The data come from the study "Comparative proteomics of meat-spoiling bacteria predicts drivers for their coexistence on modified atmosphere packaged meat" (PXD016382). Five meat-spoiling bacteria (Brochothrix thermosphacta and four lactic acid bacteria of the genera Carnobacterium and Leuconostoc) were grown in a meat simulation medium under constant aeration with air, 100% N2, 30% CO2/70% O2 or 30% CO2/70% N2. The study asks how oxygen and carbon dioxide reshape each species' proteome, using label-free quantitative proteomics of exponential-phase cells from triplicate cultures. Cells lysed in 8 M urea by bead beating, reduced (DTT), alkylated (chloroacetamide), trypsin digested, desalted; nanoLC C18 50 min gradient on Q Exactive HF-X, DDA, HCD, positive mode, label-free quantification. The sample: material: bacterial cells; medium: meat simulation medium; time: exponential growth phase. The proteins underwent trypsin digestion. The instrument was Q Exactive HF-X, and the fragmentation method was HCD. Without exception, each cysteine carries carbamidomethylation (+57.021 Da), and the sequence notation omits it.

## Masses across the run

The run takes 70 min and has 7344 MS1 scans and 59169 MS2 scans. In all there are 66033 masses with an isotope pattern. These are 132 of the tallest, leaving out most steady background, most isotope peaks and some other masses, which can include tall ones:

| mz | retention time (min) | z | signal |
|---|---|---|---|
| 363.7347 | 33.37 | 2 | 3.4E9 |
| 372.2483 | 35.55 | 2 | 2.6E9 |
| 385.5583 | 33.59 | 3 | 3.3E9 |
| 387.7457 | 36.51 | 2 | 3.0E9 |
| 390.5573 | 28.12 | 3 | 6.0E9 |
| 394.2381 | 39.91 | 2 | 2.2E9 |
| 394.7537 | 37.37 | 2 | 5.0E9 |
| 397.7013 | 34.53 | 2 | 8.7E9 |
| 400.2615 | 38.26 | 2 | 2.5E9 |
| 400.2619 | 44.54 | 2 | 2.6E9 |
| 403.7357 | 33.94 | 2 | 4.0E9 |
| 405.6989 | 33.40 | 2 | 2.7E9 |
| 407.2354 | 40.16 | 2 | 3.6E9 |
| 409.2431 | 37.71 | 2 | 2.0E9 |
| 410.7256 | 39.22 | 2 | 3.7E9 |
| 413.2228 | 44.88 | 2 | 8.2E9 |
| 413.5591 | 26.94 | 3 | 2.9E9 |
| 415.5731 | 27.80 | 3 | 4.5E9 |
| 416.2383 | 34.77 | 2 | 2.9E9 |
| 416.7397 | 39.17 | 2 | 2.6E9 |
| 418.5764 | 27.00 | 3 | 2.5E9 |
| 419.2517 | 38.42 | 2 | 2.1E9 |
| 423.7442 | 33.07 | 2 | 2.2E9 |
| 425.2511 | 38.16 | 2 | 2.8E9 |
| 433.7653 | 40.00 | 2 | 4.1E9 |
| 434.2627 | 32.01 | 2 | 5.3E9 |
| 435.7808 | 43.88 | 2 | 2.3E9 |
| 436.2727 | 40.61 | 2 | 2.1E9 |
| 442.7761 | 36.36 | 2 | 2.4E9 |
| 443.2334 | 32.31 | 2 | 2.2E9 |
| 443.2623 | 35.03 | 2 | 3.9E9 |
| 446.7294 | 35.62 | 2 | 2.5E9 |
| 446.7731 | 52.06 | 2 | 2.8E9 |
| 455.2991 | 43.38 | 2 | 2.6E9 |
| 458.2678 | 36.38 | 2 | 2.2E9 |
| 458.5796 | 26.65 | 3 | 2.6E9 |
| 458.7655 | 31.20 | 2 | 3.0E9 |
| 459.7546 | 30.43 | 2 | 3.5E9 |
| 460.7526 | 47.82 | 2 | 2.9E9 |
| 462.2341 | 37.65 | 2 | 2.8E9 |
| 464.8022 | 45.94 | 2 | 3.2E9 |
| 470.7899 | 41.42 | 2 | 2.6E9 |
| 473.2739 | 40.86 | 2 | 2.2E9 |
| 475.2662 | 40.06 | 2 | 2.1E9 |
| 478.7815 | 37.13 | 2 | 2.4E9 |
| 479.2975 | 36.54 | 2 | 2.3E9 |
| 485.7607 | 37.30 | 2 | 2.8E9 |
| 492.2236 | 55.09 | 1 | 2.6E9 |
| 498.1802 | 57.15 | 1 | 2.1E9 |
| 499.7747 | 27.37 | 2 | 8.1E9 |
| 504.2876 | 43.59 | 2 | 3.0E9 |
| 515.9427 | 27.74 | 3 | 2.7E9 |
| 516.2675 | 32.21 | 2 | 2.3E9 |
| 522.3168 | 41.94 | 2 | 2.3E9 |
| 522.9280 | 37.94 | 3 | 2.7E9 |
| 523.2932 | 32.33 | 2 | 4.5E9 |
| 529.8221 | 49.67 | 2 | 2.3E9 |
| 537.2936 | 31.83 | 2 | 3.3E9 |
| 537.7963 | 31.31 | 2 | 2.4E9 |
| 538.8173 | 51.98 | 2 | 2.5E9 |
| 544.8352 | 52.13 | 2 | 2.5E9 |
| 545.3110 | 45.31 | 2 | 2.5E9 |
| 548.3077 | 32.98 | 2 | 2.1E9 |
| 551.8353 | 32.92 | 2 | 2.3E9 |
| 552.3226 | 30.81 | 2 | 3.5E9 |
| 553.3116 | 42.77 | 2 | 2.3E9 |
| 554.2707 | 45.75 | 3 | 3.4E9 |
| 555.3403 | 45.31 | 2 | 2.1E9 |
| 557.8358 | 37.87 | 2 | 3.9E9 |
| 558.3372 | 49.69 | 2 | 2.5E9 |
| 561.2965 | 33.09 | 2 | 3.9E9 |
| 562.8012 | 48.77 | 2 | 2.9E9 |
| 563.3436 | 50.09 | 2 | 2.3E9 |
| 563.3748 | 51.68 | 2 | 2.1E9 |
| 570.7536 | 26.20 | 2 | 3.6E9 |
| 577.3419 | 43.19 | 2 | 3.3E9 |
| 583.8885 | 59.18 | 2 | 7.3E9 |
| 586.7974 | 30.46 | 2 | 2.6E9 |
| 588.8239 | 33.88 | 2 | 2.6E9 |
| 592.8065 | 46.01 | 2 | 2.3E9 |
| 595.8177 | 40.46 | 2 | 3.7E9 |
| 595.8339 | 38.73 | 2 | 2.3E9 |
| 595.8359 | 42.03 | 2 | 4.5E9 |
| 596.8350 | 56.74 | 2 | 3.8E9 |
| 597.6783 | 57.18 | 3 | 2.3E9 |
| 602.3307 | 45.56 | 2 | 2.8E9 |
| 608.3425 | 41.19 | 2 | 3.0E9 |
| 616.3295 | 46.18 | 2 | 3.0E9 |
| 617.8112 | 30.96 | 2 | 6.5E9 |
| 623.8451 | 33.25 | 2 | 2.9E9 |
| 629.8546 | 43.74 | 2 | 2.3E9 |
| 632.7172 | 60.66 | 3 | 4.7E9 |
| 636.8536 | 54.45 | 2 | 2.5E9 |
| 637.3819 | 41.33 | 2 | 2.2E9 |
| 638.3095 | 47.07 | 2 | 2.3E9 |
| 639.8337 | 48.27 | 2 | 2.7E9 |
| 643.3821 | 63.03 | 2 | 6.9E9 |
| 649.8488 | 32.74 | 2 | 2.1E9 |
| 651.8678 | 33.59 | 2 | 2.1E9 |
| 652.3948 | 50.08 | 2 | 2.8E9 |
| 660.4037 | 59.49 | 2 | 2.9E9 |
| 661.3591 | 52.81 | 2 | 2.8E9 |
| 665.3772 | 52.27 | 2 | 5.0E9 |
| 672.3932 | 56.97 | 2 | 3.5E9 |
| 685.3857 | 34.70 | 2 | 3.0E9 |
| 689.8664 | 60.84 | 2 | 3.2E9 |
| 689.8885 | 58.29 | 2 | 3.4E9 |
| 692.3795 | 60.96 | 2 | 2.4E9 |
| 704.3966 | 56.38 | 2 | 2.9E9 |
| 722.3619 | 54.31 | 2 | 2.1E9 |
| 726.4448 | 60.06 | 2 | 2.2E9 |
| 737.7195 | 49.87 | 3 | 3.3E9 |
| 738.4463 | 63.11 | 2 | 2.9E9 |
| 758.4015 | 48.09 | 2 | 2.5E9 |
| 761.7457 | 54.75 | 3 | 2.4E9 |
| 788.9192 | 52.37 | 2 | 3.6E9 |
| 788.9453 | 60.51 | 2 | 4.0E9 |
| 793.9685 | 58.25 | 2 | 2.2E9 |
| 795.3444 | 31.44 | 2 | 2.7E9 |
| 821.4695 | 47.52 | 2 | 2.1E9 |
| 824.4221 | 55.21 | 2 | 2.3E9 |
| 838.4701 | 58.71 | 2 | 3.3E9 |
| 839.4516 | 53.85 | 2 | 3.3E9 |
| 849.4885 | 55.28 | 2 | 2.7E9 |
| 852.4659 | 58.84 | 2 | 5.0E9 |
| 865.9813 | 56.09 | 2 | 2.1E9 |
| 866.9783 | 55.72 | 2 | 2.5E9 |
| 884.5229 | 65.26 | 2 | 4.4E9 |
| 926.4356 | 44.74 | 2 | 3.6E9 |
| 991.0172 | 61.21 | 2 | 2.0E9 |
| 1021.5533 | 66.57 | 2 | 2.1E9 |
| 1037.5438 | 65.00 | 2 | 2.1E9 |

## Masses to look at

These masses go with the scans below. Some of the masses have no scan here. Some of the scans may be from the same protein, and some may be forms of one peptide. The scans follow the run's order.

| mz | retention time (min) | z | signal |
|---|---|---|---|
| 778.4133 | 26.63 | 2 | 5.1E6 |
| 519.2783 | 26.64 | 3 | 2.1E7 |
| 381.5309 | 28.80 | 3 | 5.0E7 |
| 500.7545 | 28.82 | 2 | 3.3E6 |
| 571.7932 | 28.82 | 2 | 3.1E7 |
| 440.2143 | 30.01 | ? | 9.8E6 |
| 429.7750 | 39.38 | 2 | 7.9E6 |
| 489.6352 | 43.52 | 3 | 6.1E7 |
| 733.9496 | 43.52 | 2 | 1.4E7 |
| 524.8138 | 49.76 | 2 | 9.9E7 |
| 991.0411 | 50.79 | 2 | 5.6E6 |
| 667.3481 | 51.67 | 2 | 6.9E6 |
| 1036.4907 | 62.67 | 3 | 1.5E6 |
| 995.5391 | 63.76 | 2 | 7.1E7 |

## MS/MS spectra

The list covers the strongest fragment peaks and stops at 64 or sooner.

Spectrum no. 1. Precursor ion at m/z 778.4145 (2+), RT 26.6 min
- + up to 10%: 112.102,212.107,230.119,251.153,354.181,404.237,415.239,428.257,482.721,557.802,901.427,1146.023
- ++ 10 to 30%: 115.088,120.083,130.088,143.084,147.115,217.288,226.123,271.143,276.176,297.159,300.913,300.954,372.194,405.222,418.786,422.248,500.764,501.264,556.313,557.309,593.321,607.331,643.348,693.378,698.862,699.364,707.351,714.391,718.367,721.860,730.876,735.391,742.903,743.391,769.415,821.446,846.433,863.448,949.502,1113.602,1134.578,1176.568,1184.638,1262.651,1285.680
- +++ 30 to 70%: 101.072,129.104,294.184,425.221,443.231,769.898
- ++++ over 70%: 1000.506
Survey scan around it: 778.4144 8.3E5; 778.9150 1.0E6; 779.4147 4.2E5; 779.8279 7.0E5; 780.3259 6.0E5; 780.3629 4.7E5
First choice: AAQTAIHQQGQQFK, 99%
Source protein: Nuclease SbcCD subunit D (sbcD, A0A2X0QUS5)
Fragment ions:
- 147.115: y1
- 294.184: y2
- 422.248: y3
- 607.331: y5
- 735.391: y6
- 863.448: y7
- 1000.506: y8
- 500.764: y8^2+
- 1113.602: y9
- 557.309: y9^2+
- 1184.638: y10
- 1285.680: y11
- 643.348: y11^2+
- 742.903: y13^2+
- 143.084: b2
- 271.143: b3
- 372.194: b4
- 443.231: b5
- 556.313: b6
- 693.378: b7
- 821.446: b8
- 949.502: b9
- 1134.578: b11
- 1262.651: b12
- 129.104: y1-H2O
- 130.088: y1-NH3
- 276.176: y2-H2O
- 404.237: y3-H2O
- 405.222: y3-NH3
- 718.367: y6-NH3
- 846.433: y7-NH3
- 698.862: y12-NH3^2+
- 354.181: b4-H2O
- 425.221: b5-H2O
- 115.088: a2
- 415.239: a5
- 769.415: precursor-H2O^2+
- 769.898: precursor-NH3^2+
- 251.153: int(IH)
- 101.072: Q immonium
- 120.083: F immonium
- 501.264: y8^2+ iso1
- 699.364: y12-NH3^2+ iso1

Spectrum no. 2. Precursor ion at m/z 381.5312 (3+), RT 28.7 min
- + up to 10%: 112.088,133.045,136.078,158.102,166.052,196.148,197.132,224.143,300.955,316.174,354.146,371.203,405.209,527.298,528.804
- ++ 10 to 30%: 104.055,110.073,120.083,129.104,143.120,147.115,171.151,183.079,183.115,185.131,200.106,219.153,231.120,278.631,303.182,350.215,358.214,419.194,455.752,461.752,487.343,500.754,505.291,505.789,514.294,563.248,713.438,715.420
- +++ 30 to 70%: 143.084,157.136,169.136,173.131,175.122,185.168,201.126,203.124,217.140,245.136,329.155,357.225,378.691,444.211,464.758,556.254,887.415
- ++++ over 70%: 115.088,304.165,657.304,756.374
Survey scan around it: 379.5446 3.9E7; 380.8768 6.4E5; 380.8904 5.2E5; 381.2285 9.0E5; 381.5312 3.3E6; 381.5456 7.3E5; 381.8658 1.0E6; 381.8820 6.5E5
First choice: AAIMVTHDER, 99%
Source protein: ABC transporter ATP-binding protein (BTBSAS_10224, A0A1D2KCC4)
Fragment ions:
- 175.122: y1
- 304.165: y2
- 419.194: y3
- 556.254: y4
- 278.631: y4^2+
- 657.304: y5
- 329.155: y5^2+
- 756.374: y6
- 378.691: y6^2+
- 887.415: y7
- 444.211: y7^2+
- 500.754: y8^2+
- 143.084: b2
- 115.088: a2
- 157.136: int(AI-CO)
- 173.131: int(VT-CO)
- 183.115: int(VT-H2O)
- 185.131: int(AI)
- 201.126: int(VT)
- 203.124: int(MV-CO)
- 217.140: int(IM-CO)
- 231.120: int(MV)
- 245.136: int(IM)
- 316.174: int(AIM)
- 354.146: int(THD)
- 104.055: M immonium
- 110.073: H immonium
- 112.088: R-NH3 immonium

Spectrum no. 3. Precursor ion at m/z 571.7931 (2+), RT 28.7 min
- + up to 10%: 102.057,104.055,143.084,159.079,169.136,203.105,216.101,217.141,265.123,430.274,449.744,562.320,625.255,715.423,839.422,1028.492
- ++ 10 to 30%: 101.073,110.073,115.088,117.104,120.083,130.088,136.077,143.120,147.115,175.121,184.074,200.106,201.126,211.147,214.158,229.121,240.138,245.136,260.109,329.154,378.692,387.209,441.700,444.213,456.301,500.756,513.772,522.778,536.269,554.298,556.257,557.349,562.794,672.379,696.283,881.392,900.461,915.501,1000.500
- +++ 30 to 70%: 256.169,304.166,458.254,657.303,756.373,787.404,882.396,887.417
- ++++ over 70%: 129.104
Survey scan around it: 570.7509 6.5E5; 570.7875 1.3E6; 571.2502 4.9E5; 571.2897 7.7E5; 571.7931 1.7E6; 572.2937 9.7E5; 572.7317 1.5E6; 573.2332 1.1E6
The same neutral mass as scan 2, in a different charge state and at about the same time. The peaks in common include that scan's y4, y5, y5^2+, y6, y6^2+, y7, y7^2+ and y8^2+.
First choice: AAIMVTHDER, 99%
Source protein: ABC transporter ATP-binding protein (BTBSAS_10224, A0A1D2KCC4)
Fragment ions:
- 175.121: y1
- 304.166: y2
- 556.257: y4
- 657.303: y5
- 329.154: y5^2+
- 756.373: y6
- 378.692: y6^2+
- 887.417: y7
- 444.213: y7^2+
- 1000.500: y8
- 500.756: y8^2+
- 536.269: y9^2+
- 143.084: b2
- 256.169: b3
- 387.209: b4
- 839.422: b8
- 115.088: a2
- 562.794: precursor-H2O^2+
- 102.057: E immonium
- 104.055: M immonium
- 110.073: H immonium

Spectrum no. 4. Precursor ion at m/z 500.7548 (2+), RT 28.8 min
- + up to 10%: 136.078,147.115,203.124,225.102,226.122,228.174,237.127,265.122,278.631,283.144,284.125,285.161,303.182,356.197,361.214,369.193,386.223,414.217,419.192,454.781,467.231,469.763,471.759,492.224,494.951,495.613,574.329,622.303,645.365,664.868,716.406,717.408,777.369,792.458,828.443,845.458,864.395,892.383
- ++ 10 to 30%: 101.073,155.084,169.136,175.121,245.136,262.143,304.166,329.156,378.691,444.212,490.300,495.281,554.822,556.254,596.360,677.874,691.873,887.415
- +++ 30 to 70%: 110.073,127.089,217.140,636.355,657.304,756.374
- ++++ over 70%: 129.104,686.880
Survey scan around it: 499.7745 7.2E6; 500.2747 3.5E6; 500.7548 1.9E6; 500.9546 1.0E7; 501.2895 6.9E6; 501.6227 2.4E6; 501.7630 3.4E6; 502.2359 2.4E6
Compared with scan 3, the neutral mass is about 142.08 Da lighter. The two peak together, so the shorter may have broken off the longer in the ion source. Shared peaks include scan 3's y2, y4, y5, y5^2+, y6, y6^2+, y7 and y7^2+. Moved by the same mass: that scan's b4 to 245.136 (b2 here).
First choice: IMVTHDER, 99%
Source protein: ABC transporter ATP-binding protein (BTBSAS_10224, A0A1D2KCC4)
Fragment ions:
- 175.121: y1
- 304.166: y2
- 419.192: y3
- 556.254: y4
- 278.631: y4^2+
- 657.304: y5
- 329.156: y5^2+
- 756.374: y6
- 378.691: y6^2+
- 887.415: y7
- 444.212: y7^2+
- 245.136: b2
- 217.140: a2
- 110.073: H immonium

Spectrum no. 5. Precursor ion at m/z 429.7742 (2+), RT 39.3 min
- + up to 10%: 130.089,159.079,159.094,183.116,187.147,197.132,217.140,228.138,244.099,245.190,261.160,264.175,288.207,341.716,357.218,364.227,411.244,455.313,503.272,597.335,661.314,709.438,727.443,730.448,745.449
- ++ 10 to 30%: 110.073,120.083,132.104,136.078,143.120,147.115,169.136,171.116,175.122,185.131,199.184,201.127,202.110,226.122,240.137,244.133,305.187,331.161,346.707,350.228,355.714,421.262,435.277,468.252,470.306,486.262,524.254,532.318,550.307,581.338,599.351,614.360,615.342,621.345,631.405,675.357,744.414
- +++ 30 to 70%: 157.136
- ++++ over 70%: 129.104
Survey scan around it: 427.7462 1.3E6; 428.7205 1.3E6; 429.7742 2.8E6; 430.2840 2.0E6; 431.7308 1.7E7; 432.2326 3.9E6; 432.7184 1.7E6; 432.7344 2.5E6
First choice: KELDKLI, 85%; alternatively KELDKIL, 10%
I/L variants: identical fragment masses.
Source protein: DUF2283 domain-containing protein (BTBSAS_180045, A0A1D2KW57)
Fragment ions (top candidate):
- 132.104: y1
- 245.190: y2
- 730.448: y6
- 486.262: b4
- 614.360: b5
- 727.443: b6
- 364.227: b6^2+
- 470.306: y4-H2O
- 357.218: y6-NH3^2+
- 240.137: b2-H2O
- 468.252: b4-H2O
- 597.335: b5-NH3
- 709.438: b6-H2O
- 355.714: b6-NH3^2+
- 421.262: precursor-NH3^2+

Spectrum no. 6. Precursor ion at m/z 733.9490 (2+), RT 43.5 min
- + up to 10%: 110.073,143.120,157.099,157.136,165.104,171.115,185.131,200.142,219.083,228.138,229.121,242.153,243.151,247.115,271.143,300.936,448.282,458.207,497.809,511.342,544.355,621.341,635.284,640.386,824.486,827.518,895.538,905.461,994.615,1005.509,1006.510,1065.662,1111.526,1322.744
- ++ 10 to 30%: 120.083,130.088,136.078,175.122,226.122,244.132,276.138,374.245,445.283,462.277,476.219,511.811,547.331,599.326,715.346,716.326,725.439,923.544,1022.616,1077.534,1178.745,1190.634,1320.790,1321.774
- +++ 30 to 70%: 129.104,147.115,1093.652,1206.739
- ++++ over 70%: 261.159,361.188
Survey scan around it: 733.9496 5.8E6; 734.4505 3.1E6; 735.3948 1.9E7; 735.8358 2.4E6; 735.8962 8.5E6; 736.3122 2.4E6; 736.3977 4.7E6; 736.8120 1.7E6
First choice: GIALREPSVVAINK, 99%
Source protein: Cell shape-determining protein MreB (mreB, A0A1D2KDI7)
Fragment ions:
- 147.115: y1
- 261.159: y2
- 374.245: y3
- 445.283: y4
- 544.355: y5
- 827.518: y8
- 171.115: b2
- 242.153: b3
- 511.342: b5
- 640.386: b6
- 923.544: b9
- 462.277: b9^2+
- 1022.616: b10
- 511.811: b10^2+
- 1093.652: b11
- 547.331: b11^2+
- 1206.739: b12
- 1320.790: b13
- 129.104: y1-H2O
- 130.088: y1-NH3
- 243.151: y2-H2O
- 244.132: y2-NH3
- 143.120: a2
- 994.615: a10
- 1065.662: a11
- 1178.745: a12
- 725.439: precursor-NH3^2+
- 157.136: int(IA-CO)
- 185.131: int(IA)
- 200.142: int(IN-CO)
- 228.138: int(IN)

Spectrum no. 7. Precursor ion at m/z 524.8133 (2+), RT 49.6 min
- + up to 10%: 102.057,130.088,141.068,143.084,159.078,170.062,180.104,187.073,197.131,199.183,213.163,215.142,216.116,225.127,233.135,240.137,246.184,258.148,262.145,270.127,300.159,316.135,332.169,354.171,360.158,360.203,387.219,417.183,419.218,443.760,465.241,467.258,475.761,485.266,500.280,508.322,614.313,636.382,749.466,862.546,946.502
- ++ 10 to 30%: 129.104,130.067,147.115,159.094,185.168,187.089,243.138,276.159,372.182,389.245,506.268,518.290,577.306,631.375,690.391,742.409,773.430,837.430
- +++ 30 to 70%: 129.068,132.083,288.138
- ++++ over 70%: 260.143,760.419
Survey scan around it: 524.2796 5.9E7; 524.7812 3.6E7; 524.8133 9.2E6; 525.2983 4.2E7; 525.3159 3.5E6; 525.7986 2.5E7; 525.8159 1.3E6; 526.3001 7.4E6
First choice: GELLQYVVK, 90%
Source protein: Cupin (BTBSAS_40007, A0A1D2K3K9)
Fragment ions:
- 147.115: y1
- 246.184: y2
- 508.322: y4
- 636.382: y5
- 749.466: y6
- 862.546: y7
- 187.073: b2
- 300.159: b3
- 129.104: y1-H2O
- 130.088: y1-NH3
- 159.078: a2
- 102.057: E immonium
Looks chimeric with: VLM[+15.9949]IAPFDK, 2+, precursor 525.30. Ions: b2 213.163, y2 262.145, b3 360.203, y4 506.268, y5 577.306, y6 690.391, y7 837.430

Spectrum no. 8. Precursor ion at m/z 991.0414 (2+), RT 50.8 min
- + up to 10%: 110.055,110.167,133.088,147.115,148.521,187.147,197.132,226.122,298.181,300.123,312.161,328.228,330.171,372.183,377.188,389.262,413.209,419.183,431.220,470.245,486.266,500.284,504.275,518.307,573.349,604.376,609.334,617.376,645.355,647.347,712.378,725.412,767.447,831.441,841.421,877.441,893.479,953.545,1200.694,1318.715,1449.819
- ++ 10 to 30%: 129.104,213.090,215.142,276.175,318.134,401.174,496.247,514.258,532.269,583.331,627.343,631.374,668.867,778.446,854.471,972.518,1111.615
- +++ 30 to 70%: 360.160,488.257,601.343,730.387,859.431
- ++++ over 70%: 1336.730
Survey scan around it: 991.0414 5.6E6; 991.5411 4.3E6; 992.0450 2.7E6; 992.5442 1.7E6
First choice: ITTDTLPQGTVSYSGSLLK, 99%
Source protein: Nuclease SbcCD subunit D (sbcD, A0A2X0QUS5)
Fragment ions:
- 147.115: y1
- 604.376: y6
- 767.447: y7
- 854.471: y8
- 953.545: y9
- 1111.615: y11
- 1336.730: y13
- 668.867: y13^2+
- 1449.819: y14
- 725.412: y14^2+
- 215.142: b2
- 431.220: b4
- 532.269: b5
- 645.355: b6
- 129.104: y1-H2O
- 1318.715: y13-H2O
- 197.132: b2-H2O
- 298.181: b3-H2O
- 413.209: b4-H2O
- 514.258: b5-H2O
- 627.343: b6-H2O
- 187.147: a2
- 504.275: a5
- 300.123: int(TTD-H2O)
- 312.161: int(DTL-H2O)
- 318.134: int(TTD)
- 330.171: int(DTL)
- 419.183: int(TTDT)

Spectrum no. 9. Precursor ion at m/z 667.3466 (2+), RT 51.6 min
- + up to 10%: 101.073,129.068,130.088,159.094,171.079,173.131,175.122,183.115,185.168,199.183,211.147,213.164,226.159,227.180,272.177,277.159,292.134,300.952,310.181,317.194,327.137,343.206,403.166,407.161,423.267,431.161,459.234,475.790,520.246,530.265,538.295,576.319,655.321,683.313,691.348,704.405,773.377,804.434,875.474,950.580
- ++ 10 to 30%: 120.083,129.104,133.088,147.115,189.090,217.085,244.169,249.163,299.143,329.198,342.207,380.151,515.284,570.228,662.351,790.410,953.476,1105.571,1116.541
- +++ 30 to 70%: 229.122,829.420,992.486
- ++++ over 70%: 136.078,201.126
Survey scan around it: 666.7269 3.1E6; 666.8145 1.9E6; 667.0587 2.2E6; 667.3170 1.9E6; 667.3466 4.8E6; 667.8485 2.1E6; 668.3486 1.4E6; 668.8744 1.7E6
First choice: DILYYQDIYK, 99%
Source protein: Uncharacterized protein (CNY62_12665, A0A1D2K4U7)
Fragment ions:
- 147.115: y1
- 310.181: y2
- 423.267: y3
- 538.295: y4
- 829.420: y6
- 992.486: y7
- 1105.571: y8
- 229.122: b2
- 342.207: b3
- 129.104: y1-H2O
- 130.088: y1-NH3
- 201.126: a2
- 199.183: int(IL-CO)
- 227.180: int(IL)
- 249.163: int(LY-CO)
- 277.159: int(LY)
- 292.134: int(YQ)
- 299.143: int(YY-CO)
- 327.137: int(YY)
- 407.161: int(YQD)
- 520.246: int(YQDI)
- 570.228: int(YYQD)
- 101.073: Q immonium
- 136.078: Y immonium

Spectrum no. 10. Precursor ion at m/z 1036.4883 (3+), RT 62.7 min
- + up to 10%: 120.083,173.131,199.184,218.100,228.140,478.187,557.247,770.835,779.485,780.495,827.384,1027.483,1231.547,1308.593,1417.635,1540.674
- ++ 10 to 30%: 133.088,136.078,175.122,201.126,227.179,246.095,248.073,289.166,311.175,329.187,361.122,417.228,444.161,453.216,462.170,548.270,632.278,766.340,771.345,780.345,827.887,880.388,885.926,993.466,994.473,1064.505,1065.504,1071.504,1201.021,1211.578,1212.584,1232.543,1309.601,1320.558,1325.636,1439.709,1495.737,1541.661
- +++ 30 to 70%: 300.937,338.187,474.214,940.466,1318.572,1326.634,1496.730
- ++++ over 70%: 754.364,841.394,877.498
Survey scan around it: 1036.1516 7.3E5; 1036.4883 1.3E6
First choice: AGSIFGSSVNADDSYSLVSCM[+15.9949]VSPGFDYR as its M+3 isotope, 90%
Source protein: Cupin (BTBSAS_40007, A0A1D2K3K9)
Fragment ions:
- 175.122: y1
- 338.187: y2
- 453.216: y3
- 754.364: y6
- 841.394: y7
- 940.466: y8
- 329.187: b4
- 1308.593: b14
- 311.175: b4-H2O
- 1540.674: b16-H2O
- 1541.661: b16-NH3
- 120.083: F immonium
- 136.078: Y immonium
- 1309.601: b14 iso1

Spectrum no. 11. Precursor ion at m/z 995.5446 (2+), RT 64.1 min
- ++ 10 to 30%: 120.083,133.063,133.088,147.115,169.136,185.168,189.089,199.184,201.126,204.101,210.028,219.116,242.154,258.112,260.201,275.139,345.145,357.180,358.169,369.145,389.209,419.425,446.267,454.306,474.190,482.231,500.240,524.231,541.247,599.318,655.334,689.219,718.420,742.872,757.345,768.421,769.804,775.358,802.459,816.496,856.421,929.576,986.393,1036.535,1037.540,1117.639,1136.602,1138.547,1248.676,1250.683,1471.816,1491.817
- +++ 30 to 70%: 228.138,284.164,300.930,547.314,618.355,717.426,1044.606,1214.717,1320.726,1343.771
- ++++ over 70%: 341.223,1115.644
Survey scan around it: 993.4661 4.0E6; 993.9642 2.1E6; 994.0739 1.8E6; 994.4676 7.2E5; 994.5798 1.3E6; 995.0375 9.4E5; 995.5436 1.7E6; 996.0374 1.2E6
First choice: none found

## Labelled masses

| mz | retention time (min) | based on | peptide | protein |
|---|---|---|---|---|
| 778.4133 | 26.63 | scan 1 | AAQTAIHQQGQQFK | sbcD |
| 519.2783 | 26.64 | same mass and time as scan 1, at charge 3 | AAQTAIHQQGQQFK | sbcD |
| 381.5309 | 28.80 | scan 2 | AAIMVTHDER | ABC transporter ATP-binding protein (A0A1D2KCC4) |
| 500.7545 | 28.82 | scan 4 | IMVTHDER | ABC transporter ATP-binding protein (A0A1D2KCC4) |
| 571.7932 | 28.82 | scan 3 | AAIMVTHDER | ABC transporter ATP-binding protein (A0A1D2KCC4) |
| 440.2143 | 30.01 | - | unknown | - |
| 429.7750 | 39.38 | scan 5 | KELDKLI | DUF2283 domain-containing protein (A0A1D2KW57) |
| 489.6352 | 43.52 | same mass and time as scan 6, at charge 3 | GIALREPSVVAINK | mreB |
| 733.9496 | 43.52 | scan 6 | GIALREPSVVAINK | mreB |
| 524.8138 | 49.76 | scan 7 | GELLQYVVK | Cupin (A0A1D2K3K9) |
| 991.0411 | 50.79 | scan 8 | ITTDTLPQGTVSYSGSLLK | sbcD |
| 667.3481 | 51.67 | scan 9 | DILYYQDIYK | Uncharacterized protein (A0A1D2K4U7) |
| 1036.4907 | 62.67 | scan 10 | AGSIFGSSVNADDSYSLVSCM[+15.9949]VSPGFDYR as its M+3 isotope | Cupin (A0A1D2K3K9) |
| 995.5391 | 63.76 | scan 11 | unknown | - |

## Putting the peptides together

- Scans 1 and 8: 2 peptides of Nuclease SbcCD subunit D (sbcD, A0A2X0QUS5). These scans cover residues 220-238 and 328-341 of its 383 residues.
- Scans 2, 3 and 4: 2 peptides of ABC transporter ATP-binding protein (BTBSAS_10224, A0A1D2KCC4). These scans cover residues 194-203 of its 230 residues.
- Scans 7 and 10: 2 peptides of Cupin (BTBSAS_40007, A0A1D2K3K9). These scans cover residues 97-134 of its 165 residues.